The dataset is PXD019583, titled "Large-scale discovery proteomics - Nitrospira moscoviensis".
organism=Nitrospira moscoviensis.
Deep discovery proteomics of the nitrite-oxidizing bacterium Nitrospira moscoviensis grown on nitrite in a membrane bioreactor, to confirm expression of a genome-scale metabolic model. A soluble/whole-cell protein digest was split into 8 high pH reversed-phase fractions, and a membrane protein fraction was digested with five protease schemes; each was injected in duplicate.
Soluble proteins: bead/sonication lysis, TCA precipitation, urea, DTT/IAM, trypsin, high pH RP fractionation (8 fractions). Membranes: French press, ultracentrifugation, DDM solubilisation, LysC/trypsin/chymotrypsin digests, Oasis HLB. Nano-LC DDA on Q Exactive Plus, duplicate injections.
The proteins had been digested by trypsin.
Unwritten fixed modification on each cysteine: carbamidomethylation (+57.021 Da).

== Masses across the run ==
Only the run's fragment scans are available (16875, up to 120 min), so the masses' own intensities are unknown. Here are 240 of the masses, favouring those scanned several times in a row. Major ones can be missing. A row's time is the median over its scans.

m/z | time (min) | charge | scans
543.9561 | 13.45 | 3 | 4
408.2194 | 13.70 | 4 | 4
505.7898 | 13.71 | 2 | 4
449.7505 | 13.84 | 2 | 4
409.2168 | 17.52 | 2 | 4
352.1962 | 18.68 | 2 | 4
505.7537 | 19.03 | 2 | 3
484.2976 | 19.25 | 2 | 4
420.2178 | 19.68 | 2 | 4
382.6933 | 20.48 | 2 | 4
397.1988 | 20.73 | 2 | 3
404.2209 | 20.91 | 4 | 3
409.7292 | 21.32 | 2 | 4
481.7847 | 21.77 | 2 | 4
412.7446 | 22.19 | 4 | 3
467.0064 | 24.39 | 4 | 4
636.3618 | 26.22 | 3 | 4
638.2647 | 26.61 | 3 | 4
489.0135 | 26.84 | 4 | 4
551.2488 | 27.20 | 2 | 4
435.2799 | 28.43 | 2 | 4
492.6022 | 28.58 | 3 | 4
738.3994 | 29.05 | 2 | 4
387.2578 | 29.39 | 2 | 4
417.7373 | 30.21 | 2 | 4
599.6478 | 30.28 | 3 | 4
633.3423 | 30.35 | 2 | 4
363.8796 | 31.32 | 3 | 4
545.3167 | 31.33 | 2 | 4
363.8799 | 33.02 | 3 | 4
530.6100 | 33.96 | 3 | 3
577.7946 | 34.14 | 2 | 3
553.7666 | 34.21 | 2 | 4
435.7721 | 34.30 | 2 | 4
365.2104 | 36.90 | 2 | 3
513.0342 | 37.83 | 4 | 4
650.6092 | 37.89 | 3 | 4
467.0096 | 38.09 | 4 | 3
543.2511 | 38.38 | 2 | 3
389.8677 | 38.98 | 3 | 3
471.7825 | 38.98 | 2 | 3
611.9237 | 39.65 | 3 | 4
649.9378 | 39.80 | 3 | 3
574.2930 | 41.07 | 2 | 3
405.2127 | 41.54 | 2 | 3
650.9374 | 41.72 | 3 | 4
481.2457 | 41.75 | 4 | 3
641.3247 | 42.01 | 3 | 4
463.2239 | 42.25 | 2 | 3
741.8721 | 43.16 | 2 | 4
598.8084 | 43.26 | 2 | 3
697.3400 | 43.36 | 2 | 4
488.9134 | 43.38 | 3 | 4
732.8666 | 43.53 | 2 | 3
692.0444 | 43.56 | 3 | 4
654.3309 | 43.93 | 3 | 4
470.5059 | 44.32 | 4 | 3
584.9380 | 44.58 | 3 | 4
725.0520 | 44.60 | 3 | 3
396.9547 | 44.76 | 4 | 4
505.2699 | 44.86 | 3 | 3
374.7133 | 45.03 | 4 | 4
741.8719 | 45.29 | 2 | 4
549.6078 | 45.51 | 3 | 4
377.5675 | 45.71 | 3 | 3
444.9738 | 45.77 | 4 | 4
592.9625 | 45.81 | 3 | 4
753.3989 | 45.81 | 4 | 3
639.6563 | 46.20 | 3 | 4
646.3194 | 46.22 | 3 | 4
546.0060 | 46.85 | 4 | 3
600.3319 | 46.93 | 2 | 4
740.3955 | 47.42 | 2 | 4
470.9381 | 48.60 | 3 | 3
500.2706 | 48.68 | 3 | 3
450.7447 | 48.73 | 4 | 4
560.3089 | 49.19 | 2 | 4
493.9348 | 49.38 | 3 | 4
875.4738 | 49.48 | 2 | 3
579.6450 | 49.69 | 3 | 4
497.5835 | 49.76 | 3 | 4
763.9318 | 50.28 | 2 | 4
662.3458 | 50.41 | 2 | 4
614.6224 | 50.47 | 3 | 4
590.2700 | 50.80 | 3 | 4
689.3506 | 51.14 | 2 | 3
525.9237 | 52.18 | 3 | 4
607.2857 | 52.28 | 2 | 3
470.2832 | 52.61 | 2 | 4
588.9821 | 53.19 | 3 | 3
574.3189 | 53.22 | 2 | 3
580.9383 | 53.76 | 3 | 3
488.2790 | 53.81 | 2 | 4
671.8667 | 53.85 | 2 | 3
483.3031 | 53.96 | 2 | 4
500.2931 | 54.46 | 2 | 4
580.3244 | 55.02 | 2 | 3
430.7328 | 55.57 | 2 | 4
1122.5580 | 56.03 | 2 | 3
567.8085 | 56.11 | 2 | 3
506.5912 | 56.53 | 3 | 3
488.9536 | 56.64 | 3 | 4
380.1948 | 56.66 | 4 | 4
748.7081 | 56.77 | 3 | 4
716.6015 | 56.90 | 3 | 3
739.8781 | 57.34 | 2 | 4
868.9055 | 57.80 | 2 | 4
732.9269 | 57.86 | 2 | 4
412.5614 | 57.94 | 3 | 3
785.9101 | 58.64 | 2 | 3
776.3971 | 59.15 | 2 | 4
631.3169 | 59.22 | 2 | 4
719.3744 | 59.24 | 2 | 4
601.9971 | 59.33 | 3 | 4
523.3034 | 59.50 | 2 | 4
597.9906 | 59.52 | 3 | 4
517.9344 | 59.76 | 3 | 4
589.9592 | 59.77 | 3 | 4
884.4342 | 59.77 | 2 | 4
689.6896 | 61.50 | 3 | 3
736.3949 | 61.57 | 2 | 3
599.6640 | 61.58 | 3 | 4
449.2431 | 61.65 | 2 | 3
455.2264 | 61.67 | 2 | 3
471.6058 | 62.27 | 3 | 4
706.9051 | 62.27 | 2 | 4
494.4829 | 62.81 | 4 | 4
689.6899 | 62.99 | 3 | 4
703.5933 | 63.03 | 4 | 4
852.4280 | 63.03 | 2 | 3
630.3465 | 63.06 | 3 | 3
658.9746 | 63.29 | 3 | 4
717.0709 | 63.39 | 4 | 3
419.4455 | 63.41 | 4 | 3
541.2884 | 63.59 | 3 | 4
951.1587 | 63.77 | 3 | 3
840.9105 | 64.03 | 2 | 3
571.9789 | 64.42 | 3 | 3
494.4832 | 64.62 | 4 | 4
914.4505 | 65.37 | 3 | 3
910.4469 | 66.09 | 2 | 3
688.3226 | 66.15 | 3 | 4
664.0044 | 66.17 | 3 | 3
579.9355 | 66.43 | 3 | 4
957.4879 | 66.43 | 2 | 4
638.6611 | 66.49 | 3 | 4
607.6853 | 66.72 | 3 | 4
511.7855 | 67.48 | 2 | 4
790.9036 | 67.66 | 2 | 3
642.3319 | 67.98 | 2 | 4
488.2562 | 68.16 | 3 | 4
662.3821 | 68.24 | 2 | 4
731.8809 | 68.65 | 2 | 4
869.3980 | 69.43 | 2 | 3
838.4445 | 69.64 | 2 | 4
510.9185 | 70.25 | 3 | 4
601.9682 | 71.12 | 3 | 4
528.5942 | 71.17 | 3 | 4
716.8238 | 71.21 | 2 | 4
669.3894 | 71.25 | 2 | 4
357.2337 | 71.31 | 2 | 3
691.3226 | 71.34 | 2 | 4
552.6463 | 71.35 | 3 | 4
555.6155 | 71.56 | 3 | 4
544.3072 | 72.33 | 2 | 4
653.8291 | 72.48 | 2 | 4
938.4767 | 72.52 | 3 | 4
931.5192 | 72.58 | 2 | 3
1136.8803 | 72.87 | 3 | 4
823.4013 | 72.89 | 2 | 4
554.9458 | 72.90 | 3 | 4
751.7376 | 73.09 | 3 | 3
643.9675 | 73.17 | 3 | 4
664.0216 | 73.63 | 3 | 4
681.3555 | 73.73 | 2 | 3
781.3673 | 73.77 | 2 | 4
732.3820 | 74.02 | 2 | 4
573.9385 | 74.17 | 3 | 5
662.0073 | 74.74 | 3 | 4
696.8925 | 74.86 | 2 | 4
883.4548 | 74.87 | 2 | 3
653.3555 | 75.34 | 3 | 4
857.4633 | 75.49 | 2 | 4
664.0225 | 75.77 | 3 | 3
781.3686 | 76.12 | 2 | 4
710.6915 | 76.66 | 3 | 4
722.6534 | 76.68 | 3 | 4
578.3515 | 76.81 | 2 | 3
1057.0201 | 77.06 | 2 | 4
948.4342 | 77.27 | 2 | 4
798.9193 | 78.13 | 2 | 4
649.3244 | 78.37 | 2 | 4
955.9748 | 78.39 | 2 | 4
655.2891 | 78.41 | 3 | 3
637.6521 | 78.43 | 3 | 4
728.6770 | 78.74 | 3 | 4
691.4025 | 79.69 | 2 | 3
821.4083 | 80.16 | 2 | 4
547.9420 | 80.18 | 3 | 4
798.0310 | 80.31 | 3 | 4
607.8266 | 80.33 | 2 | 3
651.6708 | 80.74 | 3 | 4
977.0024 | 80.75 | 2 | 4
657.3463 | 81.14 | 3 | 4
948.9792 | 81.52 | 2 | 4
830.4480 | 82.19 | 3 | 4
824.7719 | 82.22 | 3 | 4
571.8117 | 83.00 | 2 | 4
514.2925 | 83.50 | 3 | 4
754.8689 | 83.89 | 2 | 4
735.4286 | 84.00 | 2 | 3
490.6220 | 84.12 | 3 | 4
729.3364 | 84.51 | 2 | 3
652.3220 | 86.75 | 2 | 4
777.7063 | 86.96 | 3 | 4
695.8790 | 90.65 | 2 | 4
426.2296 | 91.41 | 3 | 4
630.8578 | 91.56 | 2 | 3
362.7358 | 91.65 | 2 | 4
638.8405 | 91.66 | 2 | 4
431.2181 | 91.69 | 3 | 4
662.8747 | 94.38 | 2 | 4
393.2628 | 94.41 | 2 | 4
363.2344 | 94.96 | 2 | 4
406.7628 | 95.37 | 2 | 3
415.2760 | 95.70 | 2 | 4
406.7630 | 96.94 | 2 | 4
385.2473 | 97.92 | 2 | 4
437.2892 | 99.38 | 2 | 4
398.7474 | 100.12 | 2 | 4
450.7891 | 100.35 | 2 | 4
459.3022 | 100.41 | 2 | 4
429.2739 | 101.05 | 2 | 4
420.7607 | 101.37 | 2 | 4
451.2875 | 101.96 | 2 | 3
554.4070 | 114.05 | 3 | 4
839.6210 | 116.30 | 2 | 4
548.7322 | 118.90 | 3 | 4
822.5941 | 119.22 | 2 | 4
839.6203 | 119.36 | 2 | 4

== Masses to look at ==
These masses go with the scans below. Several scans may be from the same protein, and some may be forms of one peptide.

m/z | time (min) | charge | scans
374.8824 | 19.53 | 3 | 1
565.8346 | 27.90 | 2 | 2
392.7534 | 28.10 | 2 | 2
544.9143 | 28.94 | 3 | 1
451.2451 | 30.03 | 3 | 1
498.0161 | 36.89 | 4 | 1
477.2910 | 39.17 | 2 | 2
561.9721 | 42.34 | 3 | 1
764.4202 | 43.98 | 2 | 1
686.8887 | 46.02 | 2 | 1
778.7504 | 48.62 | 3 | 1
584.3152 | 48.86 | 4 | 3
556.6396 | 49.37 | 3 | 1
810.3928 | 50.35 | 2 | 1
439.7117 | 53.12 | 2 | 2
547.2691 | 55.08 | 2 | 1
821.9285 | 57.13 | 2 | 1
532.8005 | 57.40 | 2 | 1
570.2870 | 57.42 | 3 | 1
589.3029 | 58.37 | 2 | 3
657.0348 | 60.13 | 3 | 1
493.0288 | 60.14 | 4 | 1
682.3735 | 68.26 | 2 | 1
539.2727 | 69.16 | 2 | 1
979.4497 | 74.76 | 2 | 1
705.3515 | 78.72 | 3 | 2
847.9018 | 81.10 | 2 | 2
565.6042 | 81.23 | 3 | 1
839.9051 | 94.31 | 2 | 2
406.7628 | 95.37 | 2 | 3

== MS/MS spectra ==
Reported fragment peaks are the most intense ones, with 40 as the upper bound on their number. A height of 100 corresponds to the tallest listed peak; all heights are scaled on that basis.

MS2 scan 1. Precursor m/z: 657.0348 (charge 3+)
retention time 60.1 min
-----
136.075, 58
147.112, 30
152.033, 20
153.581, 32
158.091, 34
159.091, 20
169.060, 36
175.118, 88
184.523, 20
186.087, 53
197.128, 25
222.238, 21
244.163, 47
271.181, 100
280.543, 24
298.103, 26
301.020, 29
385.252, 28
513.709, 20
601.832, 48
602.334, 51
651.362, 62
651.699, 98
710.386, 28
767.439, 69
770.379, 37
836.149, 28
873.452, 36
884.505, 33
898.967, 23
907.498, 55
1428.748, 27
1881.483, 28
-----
Matched peaks: Y immonium = 136.08; y1-NH3+ = 158.09; y1+ = 175.12; int. PV = 197.13; y4++ = 271.18; y3+ = 385.25; y10++ = 601.83; y10++ iso1 = 602.33; parent-NH3+++ = 651.36; parent-NH3+++ iso1 = 651.70; y6-NH3+ = 710.39; b7+ = 767.44; y7-NH3+ = 873.45; b13+ = 1428.75
Possible identities:
#1 RPVVVTDLAQYADRPIR (prob. 0.90)
Protein: histidine kinase (NITMOv2_4540, A0A0K2GJ87)

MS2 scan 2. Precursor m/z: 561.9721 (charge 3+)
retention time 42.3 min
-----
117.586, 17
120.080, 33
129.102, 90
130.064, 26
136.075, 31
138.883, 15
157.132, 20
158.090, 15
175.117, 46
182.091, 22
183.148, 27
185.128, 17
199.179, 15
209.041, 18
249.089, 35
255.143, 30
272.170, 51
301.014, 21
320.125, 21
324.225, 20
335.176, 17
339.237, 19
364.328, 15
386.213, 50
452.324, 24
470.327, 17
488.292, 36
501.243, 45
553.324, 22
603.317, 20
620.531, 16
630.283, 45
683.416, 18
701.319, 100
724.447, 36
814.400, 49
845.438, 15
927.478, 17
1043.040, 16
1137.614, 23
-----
Matched peaks: int. LA-CO = 157.13; y1-NH3+ = 158.09; y1+ = 175.12; int. LA = 185.13; b2+ = 249.09; y2-NH3+ = 255.14; y2+ = 272.17; b3+ = 320.13; int. PIL = 324.23; int. KPI = 339.24; y3+ = 386.21; y4+ = 501.24; y5+ = 630.28; y6+ = 701.32; y7+ = 814.40; y8+ = 927.48; y10+ = 1137.61
Possible identities:
#1 M[Oxidation]TAVKPILLAEDNPR (prob. 0.99)
Protein: Signal transduction response regulator, receiver domain (NITMOv2_0154, A0A0K2G6V8)

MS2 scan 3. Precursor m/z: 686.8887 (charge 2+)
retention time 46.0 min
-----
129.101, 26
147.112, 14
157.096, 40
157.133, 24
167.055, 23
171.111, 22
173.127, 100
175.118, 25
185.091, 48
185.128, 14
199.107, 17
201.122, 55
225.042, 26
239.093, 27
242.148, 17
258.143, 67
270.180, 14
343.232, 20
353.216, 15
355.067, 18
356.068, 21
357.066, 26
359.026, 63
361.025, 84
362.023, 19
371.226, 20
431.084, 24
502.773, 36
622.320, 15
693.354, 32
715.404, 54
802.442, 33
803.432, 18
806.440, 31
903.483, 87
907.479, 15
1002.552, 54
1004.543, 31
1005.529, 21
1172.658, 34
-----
Matched peaks: int. VG-CO = 129.10; int. VG = 157.10; int. GL = 171.11; a2+ = 173.13; y1+ = 175.12; int. SP = 185.09; int. PT = 199.11; b2+ = 201.12; b3+ = 258.14; int. VGL = 270.18; a4+ = 343.23; b4-H2O+ = 353.22; b4+ = 371.23; y7+ = 715.40; y8+ = 802.44; y9+ = 903.48; y10+ = 1002.55; y12+ = 1172.66
Possible identities:
#1 TVGLVTSPTGSVVR (prob. 0.99)
Protein: Exodeoxyribonuclease 7 large subunit (xseA, A0A0K2GHV3)
Another precursor seems to contribute: IAPSPTLAMTATAK (2+, m/z 686.87): y1+ = 147.11; b2+ = 185.13; y6+ = 622.32; y7+ = 693.35; y8+ = 806.44; y10+ = 1004.54

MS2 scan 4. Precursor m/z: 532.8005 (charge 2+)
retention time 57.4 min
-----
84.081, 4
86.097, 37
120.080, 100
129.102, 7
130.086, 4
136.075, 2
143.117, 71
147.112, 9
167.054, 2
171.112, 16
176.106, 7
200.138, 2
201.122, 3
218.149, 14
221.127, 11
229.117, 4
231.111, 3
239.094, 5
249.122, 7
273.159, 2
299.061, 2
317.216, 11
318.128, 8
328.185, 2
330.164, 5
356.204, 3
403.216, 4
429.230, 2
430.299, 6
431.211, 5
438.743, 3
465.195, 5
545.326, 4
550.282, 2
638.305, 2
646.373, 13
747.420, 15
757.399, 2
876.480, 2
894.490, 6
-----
Matched peaks: K-NH3 immonium = 84.08; L/I immonium = 86.10; F immonium = 120.08; y1-H2O+ = 129.10; y1-NH3+ = 130.09; a2+ = 143.12; y1+ = 147.11; b2+ = 171.11; y2-H2O+ = 200.14; y2-NH3+ = 201.12; y2+ = 218.15; int. FT-CO = 221.13; int. DI = 229.12; int. FT-H2O = 231.11; int. FT = 249.12; y3+ = 317.22; int. TTD = 318.13; int. DIV = 328.19; int. TDI = 330.16; int. TDIV = 429.23; y4+ = 430.30; int. TTDI = 431.21; y8-H2O++ = 438.74; int. FTTD = 465.20; y5+ = 545.33; y6+ = 646.37; y7+ = 747.42; y8-H2O+ = 876.48; y8+ = 894.49
Possible identities:
#1 GLFTTDIVAK (prob. 0.99)
Protein: Lipoprotein (NITMOv2_1951, A0A0K2GBP1)

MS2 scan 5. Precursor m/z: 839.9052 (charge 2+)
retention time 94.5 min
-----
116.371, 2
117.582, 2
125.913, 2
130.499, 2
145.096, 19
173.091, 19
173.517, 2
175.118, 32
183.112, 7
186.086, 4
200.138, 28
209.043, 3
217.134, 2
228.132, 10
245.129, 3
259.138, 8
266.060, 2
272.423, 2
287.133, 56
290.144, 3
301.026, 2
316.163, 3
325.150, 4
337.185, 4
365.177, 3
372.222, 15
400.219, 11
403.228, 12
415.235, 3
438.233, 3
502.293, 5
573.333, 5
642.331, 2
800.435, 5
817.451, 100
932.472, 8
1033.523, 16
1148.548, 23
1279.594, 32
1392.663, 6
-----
Matched peaks: a2+ = 145.10; b2+ = 173.09; y1+ = 175.12; int. AN = 186.09; int. NI-CO = 200.14; int. IM-CO = 217.13; int. NI = 228.13; int. IM = 245.13; a3+ = 259.14; b3+ = 287.13; y2+ = 290.14; int. PFA = 316.16; a4+ = 372.22; b4+ = 400.22; y3+ = 403.23; int. PFAV = 415.24; y4+ = 502.29; y5+ = 573.33; y7+ = 817.45; y8+ = 932.47; y9+ = 1033.52; y10+ = 1148.55; y11+ = 1279.59; y12+ = 1392.66
Possible identities:
#1 TANIMDTDPFAVLDR (prob. 0.99)
Protein: Pyruvate, phosphate dikinase (ppdK, A0A0K2GF53)

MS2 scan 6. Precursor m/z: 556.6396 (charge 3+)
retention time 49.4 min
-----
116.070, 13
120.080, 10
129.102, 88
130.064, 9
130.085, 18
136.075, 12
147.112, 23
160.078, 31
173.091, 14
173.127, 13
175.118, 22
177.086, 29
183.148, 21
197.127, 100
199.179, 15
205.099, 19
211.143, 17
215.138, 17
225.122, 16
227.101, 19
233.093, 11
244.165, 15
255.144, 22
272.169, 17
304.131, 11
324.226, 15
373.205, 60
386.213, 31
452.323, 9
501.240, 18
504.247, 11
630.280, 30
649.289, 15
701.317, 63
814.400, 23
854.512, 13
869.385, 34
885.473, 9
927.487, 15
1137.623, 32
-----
Compared with scan 2, the neutral mass is about 16.00 Da lighter. Shared peaks include scan 2's y2+, y3+, y4+, y5+, y6+, y7+, y8+ and y10+. Shifted by that mass: that scan's b2+ to 233.09, b3+ to 304.13.
Matched peaks: y1+ = 175.12; a2+ = 205.10; b2+ = 233.09; y2-NH3+ = 255.14; y2+ = 272.17; b3+ = 304.13; int. PIL = 324.23; y3+ = 386.21; int. KPIL = 452.32; y4+ = 501.24; y5+ = 630.28; y6+ = 701.32; y7+ = 814.40; b8+ = 854.51; y8+ = 927.49; y10+ = 1137.62
Possible identities:
#1 MTAVKPILLAEDNPR (prob. 0.99)
Protein: Signal transduction response regulator, receiver domain (NITMOv2_0154, A0A0K2G6V8)

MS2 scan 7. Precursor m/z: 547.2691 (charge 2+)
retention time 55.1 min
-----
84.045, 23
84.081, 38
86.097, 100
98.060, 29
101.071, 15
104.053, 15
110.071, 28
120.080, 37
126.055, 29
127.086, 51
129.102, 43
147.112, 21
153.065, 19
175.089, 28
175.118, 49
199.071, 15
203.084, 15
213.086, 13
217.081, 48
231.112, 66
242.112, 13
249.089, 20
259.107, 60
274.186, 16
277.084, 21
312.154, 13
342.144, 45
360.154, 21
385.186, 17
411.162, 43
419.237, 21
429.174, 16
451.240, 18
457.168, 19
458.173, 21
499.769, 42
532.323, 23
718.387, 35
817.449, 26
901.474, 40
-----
Matched peaks: E-H2O immonium = 84.05; L/I immonium = 86.10; M immonium = 104.05; y1+ = 175.12; b2-CH4SO+ = 213.09; a2+ = 249.09; b2+ = 277.08; b3-CH4SO+ = 312.15; y3+ = 419.24; b4-H2O+ = 429.17; y4+ = 532.32; y6+ = 718.39; y7+ = 817.45
Possible identities:
#1 M[Oxidation]EVADILMR (prob. 0.99)
Protein: Ribosome-binding factor A (rbfA, A0A0K2GIT8)

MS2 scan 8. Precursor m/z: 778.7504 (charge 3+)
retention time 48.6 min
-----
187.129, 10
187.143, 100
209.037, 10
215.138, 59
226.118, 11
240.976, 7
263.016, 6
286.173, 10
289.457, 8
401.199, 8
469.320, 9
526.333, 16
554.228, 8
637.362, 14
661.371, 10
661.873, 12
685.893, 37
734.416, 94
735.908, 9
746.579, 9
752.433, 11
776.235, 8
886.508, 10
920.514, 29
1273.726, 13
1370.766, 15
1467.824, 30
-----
Matched peaks: a2+ = 187.14; b2+ = 215.14; int. PQ = 226.12; b3+ = 286.17; b4+ = 401.20; y4+ = 469.32; y5+ = 526.33; y12++ = 637.36; y13++ = 685.89; y14++ = 734.42; y7+ = 752.43; y9+ = 920.51; y12+ = 1273.73; y13+ = 1370.77; y14+ = 1467.82
Possible identities:
#1 TLADYGFVPPPQKPAPEGPPKK (prob. 0.90)
Protein: SMP-30/Gluconolactonase/LRE-like region domain-containing protein (NITMOv2_0667, A0A0K2G820)

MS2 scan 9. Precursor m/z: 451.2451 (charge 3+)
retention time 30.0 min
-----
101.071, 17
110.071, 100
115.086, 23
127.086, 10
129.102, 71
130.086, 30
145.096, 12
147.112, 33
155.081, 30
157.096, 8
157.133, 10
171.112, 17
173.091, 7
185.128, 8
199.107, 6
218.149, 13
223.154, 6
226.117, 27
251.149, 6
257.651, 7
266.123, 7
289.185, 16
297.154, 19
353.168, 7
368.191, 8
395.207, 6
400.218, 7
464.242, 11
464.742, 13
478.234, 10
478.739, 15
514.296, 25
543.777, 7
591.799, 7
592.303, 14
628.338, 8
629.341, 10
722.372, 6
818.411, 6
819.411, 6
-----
Matched peaks: Q immonium = 101.07; H immonium = 110.07; y1-H2O+ = 129.10; y1-NH3+ = 130.09; y1+ = 147.11; a2+ = 157.13; b2+ = 185.13
Possible identities:
#1 LAAAQAALSVHDGK (prob. 0.60)
Protein: Pyruvate, phosphate dikinase (ppdK, A0A0K2GF53), if the peptide is right

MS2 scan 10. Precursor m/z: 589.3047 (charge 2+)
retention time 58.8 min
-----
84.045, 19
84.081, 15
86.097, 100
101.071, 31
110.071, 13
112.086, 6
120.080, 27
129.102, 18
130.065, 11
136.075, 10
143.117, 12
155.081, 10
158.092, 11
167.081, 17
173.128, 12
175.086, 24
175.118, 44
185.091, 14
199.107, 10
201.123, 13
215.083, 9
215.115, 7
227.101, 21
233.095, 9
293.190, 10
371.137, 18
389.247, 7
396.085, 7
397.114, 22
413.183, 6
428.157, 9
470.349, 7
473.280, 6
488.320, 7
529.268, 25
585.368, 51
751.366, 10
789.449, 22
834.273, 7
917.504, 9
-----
Matched peaks: E-H2O immonium = 84.05; L/I immonium = 86.10; Q immonium = 101.07; R-NH3 immonium = 112.09; F immonium = 120.08; y1-NH3+ = 158.09; int. VT-CO = 173.13; y1+ = 175.12; int. VT = 201.12; a2+ = 233.10; y5++ = 293.19; b3-H2O+ = 371.14; y3+ = 389.25; b4-H2O+ = 428.16; y4+ = 488.32; y5+ = 585.37; y7+ = 789.45; y8+ = 917.50
Possible identities:
#1 EMQGFPVTIR (prob. 0.99)
Protein: Pyruvate, phosphate dikinase (ppdK, A0A0K2GF53)

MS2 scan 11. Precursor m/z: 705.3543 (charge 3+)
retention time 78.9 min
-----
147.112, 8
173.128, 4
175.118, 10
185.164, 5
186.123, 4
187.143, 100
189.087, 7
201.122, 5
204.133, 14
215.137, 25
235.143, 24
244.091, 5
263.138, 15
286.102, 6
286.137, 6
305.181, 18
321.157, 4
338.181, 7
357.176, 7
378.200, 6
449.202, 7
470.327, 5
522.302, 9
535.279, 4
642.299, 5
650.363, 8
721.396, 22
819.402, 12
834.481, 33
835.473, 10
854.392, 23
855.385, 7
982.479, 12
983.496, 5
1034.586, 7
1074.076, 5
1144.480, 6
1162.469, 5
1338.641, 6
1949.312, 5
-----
Matched peaks: y1+ = 147.11; y2-H2O+ = 186.12; a2+ = 187.14; y2+ = 204.13; b2+ = 215.14; int. YV-CO = 235.14; int. DQ = 244.09; int. YV = 263.14; int. VAD = 286.14; y3+ = 305.18; int. LDQ = 357.18; b3+ = 378.20; int. YVAD = 449.20; y15++ = 819.40; y8+ = 854.39; y9+ = 982.48; y12+ = 1338.64
Possible identities:
#1 TLYVADLDQLKGFDTETGK (prob. 0.99)
Protein: SMP-30/Gluconolactonase/LRE-like region domain-containing protein (NITMOv2_0667, A0A0K2G820)
Another precursor seems to contribute: TSDTAGDGTTTATVLAQAIYR (3+, m/z 705.02): y1+ = 175.12; b2+ = 189.09; y2+ = 338.18; y4+ = 522.30; y5+ = 650.36; y6+ = 721.40; y7+ = 834.48

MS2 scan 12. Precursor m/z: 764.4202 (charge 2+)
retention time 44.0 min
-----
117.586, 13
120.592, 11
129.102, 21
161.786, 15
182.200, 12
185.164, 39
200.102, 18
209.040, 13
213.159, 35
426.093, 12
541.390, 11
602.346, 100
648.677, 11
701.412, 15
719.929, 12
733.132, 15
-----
Matched peaks: y1-H2O+ = 129.10; a2+ = 185.16; int. AQ = 200.10; b2+ = 213.16; y6+ = 602.35; y7+ = 701.41
Possible identities:
#1 LVAQEGQTVPGLTSK (prob. 0.60)
Protein: DNA topoisomerase 1 (topA, A0A0K2G8P4), if the peptide is right

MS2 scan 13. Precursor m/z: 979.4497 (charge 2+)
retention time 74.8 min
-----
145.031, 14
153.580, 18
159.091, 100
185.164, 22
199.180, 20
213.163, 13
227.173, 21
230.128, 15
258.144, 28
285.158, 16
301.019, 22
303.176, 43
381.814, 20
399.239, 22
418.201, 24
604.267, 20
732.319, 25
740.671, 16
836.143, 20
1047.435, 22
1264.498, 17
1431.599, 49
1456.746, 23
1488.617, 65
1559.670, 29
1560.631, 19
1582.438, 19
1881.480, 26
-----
Matched peaks: W immonium = 159.09; a2+ = 185.16; b2+ = 213.16; y3+ = 303.18; b3+ = 399.24; y4+ = 418.20; y6+ = 604.27; y7+ = 732.32; y9+ = 1047.44; y13+ = 1431.60; y14+ = 1488.62; y15+ = 1559.67
Possible identities:
#1 VLWAGPSAEWEQGEDAGR (prob. 0.99)
Protein: RNA 2',3'-cyclic phosphodiesterase (NITMOv2_2524, A0A0K2GEC6)

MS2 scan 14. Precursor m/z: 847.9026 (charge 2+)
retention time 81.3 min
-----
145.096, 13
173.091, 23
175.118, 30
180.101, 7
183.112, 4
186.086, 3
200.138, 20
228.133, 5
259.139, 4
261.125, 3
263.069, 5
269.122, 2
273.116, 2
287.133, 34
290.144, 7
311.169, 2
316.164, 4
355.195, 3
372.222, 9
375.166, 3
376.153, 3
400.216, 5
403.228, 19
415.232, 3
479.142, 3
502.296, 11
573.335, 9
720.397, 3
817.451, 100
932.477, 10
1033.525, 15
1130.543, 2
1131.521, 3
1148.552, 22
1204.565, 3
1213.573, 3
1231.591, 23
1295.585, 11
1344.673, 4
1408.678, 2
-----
Relative to scan 5, this peptide measures about 15.99 Da heavier. The peaks in common include that scan's y2+, y3+, y4+, y5+, y7+, y8+, y9+ and y10+. Moved by the same mass: that scan's y11+ to 1295.59, y12+ to 1408.68.
Matched peaks: a2+ = 145.10; b2+ = 173.09; y1+ = 175.12; int. AN = 186.09; int. NI-CO = 200.14; int. NI = 228.13; a3+ = 259.14; int. IM[Oxidation] = 261.13; int. M[Oxidation]D = 263.07; b3-H2O+ = 269.12; y2-NH3+ = 273.12; b3+ = 287.13; y2+ = 290.14; int. PFA = 316.16; a4+ = 372.22; int. NIM[Oxidation] = 375.17; int. IM[Oxidation]D = 376.15; b4+ = 400.22; y3+ = 403.23; int. PFAV = 415.23; int. M[Oxidation]DTD = 479.14; y4+ = 502.30; y5+ = 573.34; y6+ = 720.40; y7+ = 817.45; y8+ = 932.48; y9+ = 1033.53; y10-H2O+ = 1130.54; y10-NH3+ = 1131.52; y10+ = 1148.55; y11-CH4SO+ = 1231.59; y11+ = 1295.59; y12-CH4SO+ = 1344.67; y12+ = 1408.68
Possible identities:
#1 TANIM[Oxidation]DTDPFAVLDR (prob. 0.99)
Protein: Pyruvate, phosphate dikinase (ppdK, A0A0K2GF53)

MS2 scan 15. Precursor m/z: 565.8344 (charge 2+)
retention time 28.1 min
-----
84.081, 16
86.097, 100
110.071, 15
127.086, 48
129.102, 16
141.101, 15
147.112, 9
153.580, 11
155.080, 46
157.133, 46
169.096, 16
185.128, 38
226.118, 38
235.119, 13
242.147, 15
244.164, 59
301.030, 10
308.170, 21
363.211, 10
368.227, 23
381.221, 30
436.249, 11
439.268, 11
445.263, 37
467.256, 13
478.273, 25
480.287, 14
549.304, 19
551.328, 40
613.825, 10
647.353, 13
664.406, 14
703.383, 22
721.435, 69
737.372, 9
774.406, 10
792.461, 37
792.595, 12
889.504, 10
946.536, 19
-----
Matched peaks: K-NH3 immonium = 84.08; L/I immonium = 86.10; H immonium = 110.07; int. GP-CO = 127.09; y1-H2O+ = 129.10; int. PA-CO = 141.10; y1+ = 147.11; int. GP = 155.08; a2+ = 157.13; int. PA = 169.10; b2+ = 185.13; int. AGP = 226.12; int. HP = 235.12; b3+ = 242.15; y2+ = 244.16; int. AVH = 308.17; y3-H2O+ = 363.21; y3+ = 381.22; y9++ = 445.26; b6+ = 467.26; y4+ = 480.29; y5+ = 551.33; y6+ = 664.41; y7+ = 721.44; y8+ = 792.46; y9+ = 889.50; y10+ = 946.54
Possible identities:
#1 LAGPAGIAVHPK (prob. 0.99)
Protein: SMP-30/Gluconolactonase/LRE-like region domain-containing protein (NITMOv2_0667, A0A0K2G820)

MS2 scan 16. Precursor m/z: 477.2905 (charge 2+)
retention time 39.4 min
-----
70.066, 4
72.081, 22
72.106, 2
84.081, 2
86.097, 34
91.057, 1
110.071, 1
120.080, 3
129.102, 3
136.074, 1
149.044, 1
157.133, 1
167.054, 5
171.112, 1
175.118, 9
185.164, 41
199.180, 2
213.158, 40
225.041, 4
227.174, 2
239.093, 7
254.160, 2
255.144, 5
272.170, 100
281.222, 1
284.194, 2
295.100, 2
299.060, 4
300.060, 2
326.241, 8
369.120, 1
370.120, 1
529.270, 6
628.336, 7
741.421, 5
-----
Matched peaks: P immonium = 70.07; V immonium = 72.08; L/I immonium = 86.10; int. VA = 171.11; y1+ = 175.12; a2+ = 185.16; int. LL-CO = 199.18; b2+ = 213.16; int. LL = 227.17; y2-H2O+ = 254.16; y2-NH3+ = 255.14; y2+ = 272.17; int. LVA = 284.19; b3+ = 326.24; y5+ = 529.27; y6+ = 628.34; y7+ = 741.42
Possible identities:
#1 VLLVAADPR (prob. 0.99)
Protein: Signal recognition particle protein (ffh, A0A0K2GG99)

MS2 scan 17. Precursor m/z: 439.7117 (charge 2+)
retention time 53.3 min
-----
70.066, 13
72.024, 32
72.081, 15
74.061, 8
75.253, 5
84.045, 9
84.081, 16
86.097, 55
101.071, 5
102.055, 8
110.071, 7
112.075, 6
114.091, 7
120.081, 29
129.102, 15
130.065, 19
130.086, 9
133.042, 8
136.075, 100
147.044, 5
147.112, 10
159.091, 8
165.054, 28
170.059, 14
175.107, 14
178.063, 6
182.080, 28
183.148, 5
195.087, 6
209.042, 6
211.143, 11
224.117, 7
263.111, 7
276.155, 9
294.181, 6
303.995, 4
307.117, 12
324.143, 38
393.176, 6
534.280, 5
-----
Matched peaks: a1+ = 74.06; E-H2O immonium = 84.05; K-NH3 immonium = 84.08; E immonium = 102.06; y1-H2O+ = 129.10; y1-NH3+ = 130.09; y1+ = 147.11; y2+ = 276.16
Possible identities:
#1 TSEEREK (prob. 0.90)
Protein: Pyruvate, phosphate dikinase (ppdK, A0A0K2GF53)

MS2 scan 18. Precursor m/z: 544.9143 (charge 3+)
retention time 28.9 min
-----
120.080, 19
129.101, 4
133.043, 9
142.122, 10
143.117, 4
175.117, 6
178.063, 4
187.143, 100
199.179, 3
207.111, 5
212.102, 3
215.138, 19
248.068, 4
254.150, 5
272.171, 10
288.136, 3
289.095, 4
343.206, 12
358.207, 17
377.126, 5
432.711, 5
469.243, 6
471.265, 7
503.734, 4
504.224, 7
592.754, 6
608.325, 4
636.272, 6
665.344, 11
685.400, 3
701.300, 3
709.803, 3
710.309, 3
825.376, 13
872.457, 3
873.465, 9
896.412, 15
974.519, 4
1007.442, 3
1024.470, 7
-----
Matched peaks: F immonium = 120.08; C(cam) immonium = 133.04; y1+ = 175.12; a2+ = 187.14; b2+ = 215.14; int. SC = 248.07; y2+ = 272.17; int. CQ = 289.10; y3+ = 343.21; y4+ = 471.27; y9-NH3++ = 504.22; y10++ = 592.75; y5+ = 608.33; y11++ = 636.27; y6+ = 665.34; y12++ = 709.80; y12++ iso1 = 710.31; y7+ = 825.38; y8+ = 896.41; y9-NH3+ = 1007.44; y9+ = 1024.47
Possible identities:
#1 TIFSCQACGHQAPR (prob. 0.99)
Protein: DNA repair protein RadA (radA, A0A0K2GBC9)

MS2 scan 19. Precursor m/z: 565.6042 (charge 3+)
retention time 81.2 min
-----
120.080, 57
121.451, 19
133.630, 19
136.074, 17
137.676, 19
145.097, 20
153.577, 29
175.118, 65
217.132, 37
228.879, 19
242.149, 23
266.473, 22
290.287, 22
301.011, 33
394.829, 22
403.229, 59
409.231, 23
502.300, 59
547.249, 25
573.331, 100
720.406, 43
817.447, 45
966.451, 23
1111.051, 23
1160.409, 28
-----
The same neutral mass as scan 14, in a different charge state and at about the same time. Shared peaks include scan 14's y1+, y3+, y4+, y5+, y6+ and y7+.
Matched peaks: F immonium = 120.08; a2+ = 145.10; y1+ = 175.12; y3+ = 403.23; y7++ = 409.23; y4+ = 502.30; b5+ = 547.25; y5+ = 573.33; y6+ = 720.41; y7+ = 817.45
Possible identities:
#1 TANIM[Oxidation]DTDPFAVLDR (prob. 0.99)
Protein: Pyruvate, phosphate dikinase (ppdK, A0A0K2GF53)

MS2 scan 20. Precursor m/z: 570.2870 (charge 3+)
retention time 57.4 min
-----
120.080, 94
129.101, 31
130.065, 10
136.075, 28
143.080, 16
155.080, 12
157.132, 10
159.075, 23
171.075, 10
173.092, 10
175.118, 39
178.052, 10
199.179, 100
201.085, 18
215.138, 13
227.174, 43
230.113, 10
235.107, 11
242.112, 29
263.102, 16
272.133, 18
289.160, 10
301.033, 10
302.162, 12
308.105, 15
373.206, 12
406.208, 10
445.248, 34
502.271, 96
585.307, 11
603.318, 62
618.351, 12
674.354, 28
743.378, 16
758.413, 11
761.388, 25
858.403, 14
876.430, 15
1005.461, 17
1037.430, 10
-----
Matched peaks: F immonium = 120.08; int. AA = 143.08; int. AT-H2O = 155.08; int. SA = 159.08; int. AT = 173.09; y1+ = 175.12; a2+ = 199.18; int. AE = 201.09; int. LT = 215.14; b2+ = 227.17; int. SAA = 230.11; int. FD-CO = 235.11; int. FD = 263.10; y2-NH3+ = 272.13; y2+ = 289.16; y6++ = 302.16; int. LTSA = 373.21; y4+ = 445.25; y5+ = 502.27; y6-H2O+ = 585.31; y6+ = 603.32; y7+ = 674.35; y8-H2O+ = 743.38; y8+ = 761.39; y9-H2O+ = 858.40; y10-H2O+ = 1005.46
Possible identities:
#1 LLTSAAEFDSATGGVNR (prob. 0.99)
Protein: Putative Proteasome, beta subunit (NITMOv2_0803, A0A0K2G8F0)

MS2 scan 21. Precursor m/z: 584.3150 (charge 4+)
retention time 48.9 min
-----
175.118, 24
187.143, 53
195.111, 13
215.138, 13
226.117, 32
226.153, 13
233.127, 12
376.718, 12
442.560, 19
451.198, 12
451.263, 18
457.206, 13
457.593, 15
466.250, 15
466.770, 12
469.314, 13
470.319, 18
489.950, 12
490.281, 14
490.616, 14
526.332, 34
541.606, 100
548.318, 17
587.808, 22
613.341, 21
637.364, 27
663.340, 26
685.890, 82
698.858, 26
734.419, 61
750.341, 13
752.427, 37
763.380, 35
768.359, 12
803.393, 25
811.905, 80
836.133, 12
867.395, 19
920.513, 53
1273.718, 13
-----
Same neutral mass as scan 8, at another charge and at about the same time. Recurring here: scan 8's y4+, y5+, y7+, y9+, y12+, y12++, y13++ and y14++.
Matched peaks: a2+ = 187.14; int. PP = 195.11; b2+ = 215.14; int. PQ = 226.12; int. KP = 226.15; y7++ = 376.72; int. PPQK = 451.26; y13+++ = 457.59; y4+ = 469.31; y14+++ = 489.95; y14+++ iso1 = 490.28; y14+++ iso2 = 490.62; y5+ = 526.33; int. PPPQK = 548.32; y12++ = 637.36; y13++ = 685.89; b13-H2O++ = 698.86; y14++ = 734.42; b7-H2O+ = 750.34; y7+ = 752.43; b7+ = 768.36; y9+ = 920.51; y12+ = 1273.72
Possible identities:
#1 TLADYGFVPPPQKPAPEGPPKK (prob. 0.90)
Protein: SMP-30/Gluconolactonase/LRE-like region domain-containing protein (NITMOv2_0667, A0A0K2G820)

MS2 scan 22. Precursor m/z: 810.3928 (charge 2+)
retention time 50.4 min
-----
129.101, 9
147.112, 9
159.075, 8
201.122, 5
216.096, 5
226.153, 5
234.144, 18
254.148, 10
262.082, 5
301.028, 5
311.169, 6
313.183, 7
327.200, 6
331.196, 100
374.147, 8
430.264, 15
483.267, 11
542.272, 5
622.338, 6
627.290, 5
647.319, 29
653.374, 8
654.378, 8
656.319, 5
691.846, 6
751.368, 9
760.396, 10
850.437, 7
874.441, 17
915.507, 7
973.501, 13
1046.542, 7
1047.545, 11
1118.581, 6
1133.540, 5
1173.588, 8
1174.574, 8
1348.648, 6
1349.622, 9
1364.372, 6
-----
Matched peaks: y1-H2O+ = 129.10; y1+ = 147.11; b2+ = 159.08; int. GGT = 216.10; y2+ = 234.14; b3-H2O+ = 254.15; int. TC = 262.08; b4-H2O+ = 311.17; y3-H2O+ = 313.18; int. VNI = 327.20; y3+ = 331.20; int. CVN = 374.15; y4+ = 430.26; y6+ = 647.32; y7+ = 760.40; y8+ = 874.44; y9+ = 973.50; y10+ = 1133.54
Possible identities:
#1 GTIGGTCVNIGCVPSK (prob. 0.99)
Protein: Mercuric reductase (merA, A0A0K2GIB4)

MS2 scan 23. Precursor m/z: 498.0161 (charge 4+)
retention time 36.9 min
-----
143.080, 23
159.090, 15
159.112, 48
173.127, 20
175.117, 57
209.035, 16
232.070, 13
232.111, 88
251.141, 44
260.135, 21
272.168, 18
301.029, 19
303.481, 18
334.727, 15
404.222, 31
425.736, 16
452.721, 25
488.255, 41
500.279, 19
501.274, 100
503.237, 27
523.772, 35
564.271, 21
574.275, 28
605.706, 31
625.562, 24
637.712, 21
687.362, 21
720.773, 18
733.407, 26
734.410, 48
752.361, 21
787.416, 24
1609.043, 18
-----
Matched peaks: a2+ = 159.11; y1+ = 175.12; y5++ = 251.14; y4+ = 404.22; b10++ = 488.26; y5+ = 501.27; b11++ = 523.77
Possible identities:
#1 SVTVVHHGSAALSLEPGTAR (prob. 0.90)
Protein: Putative Pytoene desaturase (NITMOv2_1425, A0A0K2GB88)

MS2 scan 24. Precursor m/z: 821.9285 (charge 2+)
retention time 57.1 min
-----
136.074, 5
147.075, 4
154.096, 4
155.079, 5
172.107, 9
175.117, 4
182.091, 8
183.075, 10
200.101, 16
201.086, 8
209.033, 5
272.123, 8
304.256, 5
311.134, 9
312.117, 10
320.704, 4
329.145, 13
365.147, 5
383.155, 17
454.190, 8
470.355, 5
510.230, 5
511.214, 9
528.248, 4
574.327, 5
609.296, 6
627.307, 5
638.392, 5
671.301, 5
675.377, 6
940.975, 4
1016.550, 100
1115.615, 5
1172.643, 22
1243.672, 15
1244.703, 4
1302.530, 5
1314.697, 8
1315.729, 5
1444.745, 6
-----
Matched peaks: a2+ = 172.11; y1+ = 175.12; b2-H2O+ = 182.09; b2-NH3+ = 183.08; b2+ = 200.10; int. AE = 201.09; int. AEA = 272.12; b3-H2O+ = 311.13; b3-NH3+ = 312.12; b3+ = 329.15; b4-NH3+ = 383.16; b5-NH3+ = 454.19; b6-H2O+ = 510.23; b6-NH3+ = 511.21; b6+ = 528.25; y5+ = 574.33; b7-H2O+ = 609.30; b7+ = 627.31; y6+ = 675.38; y9+ = 1016.55; y10+ = 1115.62; y11+ = 1172.64; y12+ = 1243.67; y13+ = 1314.70
Possible identities:
#1 QAEAAGVPLMTGQTLR (prob. 0.99)
Protein: Putative Oxidoreductase, GFO/IDH/MOCA family (NITMOv2_2240, A0A0K2GCG9)

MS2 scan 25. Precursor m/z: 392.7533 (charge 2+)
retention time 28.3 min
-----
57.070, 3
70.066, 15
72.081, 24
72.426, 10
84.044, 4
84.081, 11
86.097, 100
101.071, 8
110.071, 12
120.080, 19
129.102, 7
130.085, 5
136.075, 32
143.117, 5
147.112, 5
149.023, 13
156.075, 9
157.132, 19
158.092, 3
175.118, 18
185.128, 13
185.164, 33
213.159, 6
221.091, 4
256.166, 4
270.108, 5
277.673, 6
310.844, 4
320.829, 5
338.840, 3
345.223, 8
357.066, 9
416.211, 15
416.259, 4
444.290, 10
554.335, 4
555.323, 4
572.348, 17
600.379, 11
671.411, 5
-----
Matched peaks: V immonium = 72.08; Q-NH3 immonium = 84.04; L/I immonium = 86.10; Q immonium = 101.07; y1-NH3+ = 158.09; y1+ = 175.12; a2+ = 185.16; b2+ = 213.16; y3+ = 345.22; y4+ = 444.29; y5-NH3+ = 555.32; y5+ = 572.35; y6+ = 671.41
Possible identities:
#1 LVQVGIR (prob. 0.90)
#2 LAALIQR (prob. 0.05)
More than one peptide fits the precursor and some of the fragments.
Protein: Agmatinase 1 (speB, A0A0K2GIH9)

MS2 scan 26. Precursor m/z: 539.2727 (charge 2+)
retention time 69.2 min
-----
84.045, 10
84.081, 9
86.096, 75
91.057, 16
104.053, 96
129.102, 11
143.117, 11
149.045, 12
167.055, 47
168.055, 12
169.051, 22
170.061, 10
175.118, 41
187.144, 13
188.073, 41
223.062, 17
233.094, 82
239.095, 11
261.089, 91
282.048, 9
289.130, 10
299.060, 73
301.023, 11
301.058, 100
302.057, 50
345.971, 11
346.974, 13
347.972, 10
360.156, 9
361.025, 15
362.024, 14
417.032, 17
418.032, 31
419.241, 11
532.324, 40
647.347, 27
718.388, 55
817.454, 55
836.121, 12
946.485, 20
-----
Compared with scan 7, this peptide measures about 15.99 Da lighter. Shared peaks include scan 7's y1+, y3+, y4+, y6+ and y7+. Shifted by that mass: that scan's b2+ to 261.09.
Matched peaks: E-H2O immonium = 84.05; L/I immonium = 86.10; M immonium = 104.05; y1+ = 175.12; a2+ = 233.09; b2+ = 261.09; y2-NH3+ = 289.13; b3+ = 360.16; y3+ = 419.24; y4+ = 532.32; y5+ = 647.35; y6+ = 718.39; y7+ = 817.45
Possible identities:
#1 MEVADILMR (prob. 0.99)
Protein: Ribosome-binding factor A (rbfA, A0A0K2GIT8)

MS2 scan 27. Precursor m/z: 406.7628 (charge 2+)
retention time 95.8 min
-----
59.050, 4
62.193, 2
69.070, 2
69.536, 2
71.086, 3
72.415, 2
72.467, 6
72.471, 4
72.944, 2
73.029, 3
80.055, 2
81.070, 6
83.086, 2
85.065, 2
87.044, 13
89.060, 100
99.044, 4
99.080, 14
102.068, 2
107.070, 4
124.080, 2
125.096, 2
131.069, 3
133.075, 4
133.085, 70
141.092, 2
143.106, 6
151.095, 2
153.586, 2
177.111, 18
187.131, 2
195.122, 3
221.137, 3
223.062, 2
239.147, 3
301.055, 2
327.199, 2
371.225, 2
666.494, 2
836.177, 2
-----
Matched peaks: -
Possible identities: unassigned

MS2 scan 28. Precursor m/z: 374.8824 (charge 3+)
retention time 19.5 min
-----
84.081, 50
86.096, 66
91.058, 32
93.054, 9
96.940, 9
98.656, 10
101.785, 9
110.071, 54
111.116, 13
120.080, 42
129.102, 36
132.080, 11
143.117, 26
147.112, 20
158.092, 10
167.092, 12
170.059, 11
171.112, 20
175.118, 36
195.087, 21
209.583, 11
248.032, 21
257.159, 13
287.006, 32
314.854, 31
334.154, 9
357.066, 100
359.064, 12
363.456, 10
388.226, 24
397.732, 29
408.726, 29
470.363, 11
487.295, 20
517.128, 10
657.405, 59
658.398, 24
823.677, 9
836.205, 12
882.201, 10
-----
Matched peaks: L/I immonium = 86.10; H immonium = 110.07; a2+ = 143.12; y1-NH3+ = 158.09; b2+ = 171.11; y1+ = 175.12; y2-NH3+ = 257.16; y4+ = 388.23; y8++ = 397.73; y5+ = 487.30; y7+ = 657.41
Possible identities:
#1 VATGHGLVGGVR (prob. 0.99)
Protein: acylphosphatase (NITMOv2_1140, A0A0K2G9C2)

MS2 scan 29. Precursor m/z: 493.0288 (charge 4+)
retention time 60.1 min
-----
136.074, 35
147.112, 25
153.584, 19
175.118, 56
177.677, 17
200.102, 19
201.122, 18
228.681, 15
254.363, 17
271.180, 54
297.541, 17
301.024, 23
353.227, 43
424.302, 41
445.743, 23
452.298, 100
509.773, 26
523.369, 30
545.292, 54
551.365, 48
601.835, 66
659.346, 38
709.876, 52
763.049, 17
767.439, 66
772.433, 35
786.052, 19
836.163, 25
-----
Same neutral mass as scan 1, at another charge and at about the same time. The peaks in common include that scan's b7+, y1+, y4++ and y10++.
Matched peaks: Y immonium = 136.07; y1+ = 175.12; int. AQ = 200.10; int. VT = 201.12; y4++ = 271.18; b3+ = 353.23; a4+ = 424.30; y7++ = 445.74; b4+ = 452.30; y8++ = 509.77; a5+ = 523.37; y9++ = 545.29; b5+ = 551.37; y10++ = 601.84; y11++ = 659.35; y12++ = 709.88; b7+ = 767.44
Possible identities:
#1 RPVVVTDLAQYADRPIR (prob. 0.99)
Protein: histidine kinase (NITMOv2_4540, A0A0K2GJ87)

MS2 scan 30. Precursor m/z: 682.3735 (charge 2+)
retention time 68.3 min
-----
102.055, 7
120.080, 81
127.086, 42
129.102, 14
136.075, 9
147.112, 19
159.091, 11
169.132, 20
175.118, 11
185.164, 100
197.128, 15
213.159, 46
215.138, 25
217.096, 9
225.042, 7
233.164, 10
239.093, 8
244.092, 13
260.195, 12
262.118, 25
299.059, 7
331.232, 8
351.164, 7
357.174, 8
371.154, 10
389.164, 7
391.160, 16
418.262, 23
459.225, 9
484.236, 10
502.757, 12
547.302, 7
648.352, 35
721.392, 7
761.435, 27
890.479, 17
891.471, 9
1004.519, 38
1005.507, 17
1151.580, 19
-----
Matched peaks: E immonium = 102.06; F immonium = 120.08; y1-H2O+ = 129.10; y1+ = 147.11; a2+ = 185.16; int. IT-H2O = 197.13; b2+ = 213.16; int. IT = 215.14; int. NE = 244.09; y2+ = 260.20; int. FN = 262.12; y3+ = 331.23; int. NEI = 357.17; int. TESA = 389.16; int. FNE = 391.16; y4+ = 418.26; y5+ = 547.30; y6+ = 648.35; y7+ = 761.44; y8+ = 890.48; y9+ = 1004.52; y10+ = 1151.58
Possible identities:
#1 VLFNEITESAIK (prob. 0.99)
Protein: DNA topoisomerase 1 (topA, A0A0K2G8P4)

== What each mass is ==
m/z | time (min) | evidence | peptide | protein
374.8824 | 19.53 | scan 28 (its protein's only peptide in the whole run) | VATGHGLVGGVR | acylphosphatase (A0A0K2G9C2) (rests on one peptide)
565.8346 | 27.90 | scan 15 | LAGPAGIAVHPK | SMP-30/Gluconolactonase/LRE-like region domain-containing protein (A0A0K2G820)
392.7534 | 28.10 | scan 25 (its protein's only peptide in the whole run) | LVQVGIR | speB (rests on one peptide)
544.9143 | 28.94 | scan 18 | TIFSCQACGHQAPR | radA
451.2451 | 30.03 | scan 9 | LAAAQAALSVHDGK (uncertain) | ppdK, if the peptide is right
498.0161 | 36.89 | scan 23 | SVTVVHHGSAALSLEPGTAR | Putative Pytoene desaturase (A0A0K2GB88)
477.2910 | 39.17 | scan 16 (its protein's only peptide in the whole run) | VLLVAADPR | ffh (rests on one peptide)
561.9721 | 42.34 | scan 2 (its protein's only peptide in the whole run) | M[Oxidation]TAVKPILLAEDNPR | Signal transduction response regulator, receiver domain (A0A0K2G6V8) (rests on one peptide)
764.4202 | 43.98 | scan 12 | LVAQEGQTVPGLTSK (uncertain) | topA, if the peptide is right
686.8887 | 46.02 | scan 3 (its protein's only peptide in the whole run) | TVGLVTSPTGSVVR | xseA (rests on one peptide)
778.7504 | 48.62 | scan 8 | TLADYGFVPPPQKPAPEGPPKK | SMP-30/Gluconolactonase/LRE-like region domain-containing protein (A0A0K2G820)
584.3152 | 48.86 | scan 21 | TLADYGFVPPPQKPAPEGPPKK | SMP-30/Gluconolactonase/LRE-like region domain-containing protein (A0A0K2G820)
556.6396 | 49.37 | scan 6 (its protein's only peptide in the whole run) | MTAVKPILLAEDNPR | Signal transduction response regulator, receiver domain (A0A0K2G6V8) (rests on one peptide)
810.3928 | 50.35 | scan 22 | GTIGGTCVNIGCVPSK | merA
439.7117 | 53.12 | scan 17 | TSEEREK | ppdK
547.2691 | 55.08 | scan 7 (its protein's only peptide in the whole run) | M[Oxidation]EVADILMR | rbfA (rests on one peptide)
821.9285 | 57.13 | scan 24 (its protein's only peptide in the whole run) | QAEAAGVPLMTGQTLR | Putative Oxidoreductase, GFO/IDH/MOCA family (A0A0K2GCG9) (rests on one peptide)
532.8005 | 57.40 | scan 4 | GLFTTDIVAK | Lipoprotein (A0A0K2GBP1)
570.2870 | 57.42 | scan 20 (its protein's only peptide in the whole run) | LLTSAAEFDSATGGVNR | Putative Proteasome, beta subunit (A0A0K2G8F0) (rests on one peptide)
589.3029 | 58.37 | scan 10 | EMQGFPVTIR | ppdK
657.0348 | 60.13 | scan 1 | RPVVVTDLAQYADRPIR | histidine kinase (A0A0K2GJ87)
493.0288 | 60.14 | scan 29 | RPVVVTDLAQYADRPIR | histidine kinase (A0A0K2GJ87)
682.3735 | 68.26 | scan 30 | VLFNEITESAIK | topA
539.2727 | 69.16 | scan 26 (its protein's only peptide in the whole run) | MEVADILMR | rbfA (rests on one peptide)
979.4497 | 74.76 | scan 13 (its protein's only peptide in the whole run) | VLWAGPSAEWEQGEDAGR | RNA 2',3'-cyclic phosphodiesterase (A0A0K2GEC6) (rests on one peptide)
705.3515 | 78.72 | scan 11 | TLYVADLDQLKGFDTETGK | SMP-30/Gluconolactonase/LRE-like region domain-containing protein (A0A0K2G820)
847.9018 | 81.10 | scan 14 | TANIM[Oxidation]DTDPFAVLDR | ppdK
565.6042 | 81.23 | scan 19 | TANIM[Oxidation]DTDPFAVLDR | ppdK
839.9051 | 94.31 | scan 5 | TANIMDTDPFAVLDR | ppdK
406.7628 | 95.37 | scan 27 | likely a PEG-type polymer or detergent, in a series with steps of C2H4O | -

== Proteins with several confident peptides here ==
- Scans 5, 10, 14, 17 and 19: 3 peptides of Pyruvate, phosphate dikinase (ppdK, A0A0K2GF53). These scans cover residues 601-607, 626-635 and 816-830 of its 935 residues. Scan 9 may belong here too.
- Scans 8, 11, 15 and 21: 3 peptides of SMP-30/Gluconolactonase/LRE-like region domain-containing protein (NITMOv2_0667, A0A0K2G820). These scans cover residues 119-137, 196-207 and 327-348 of its 348 residues.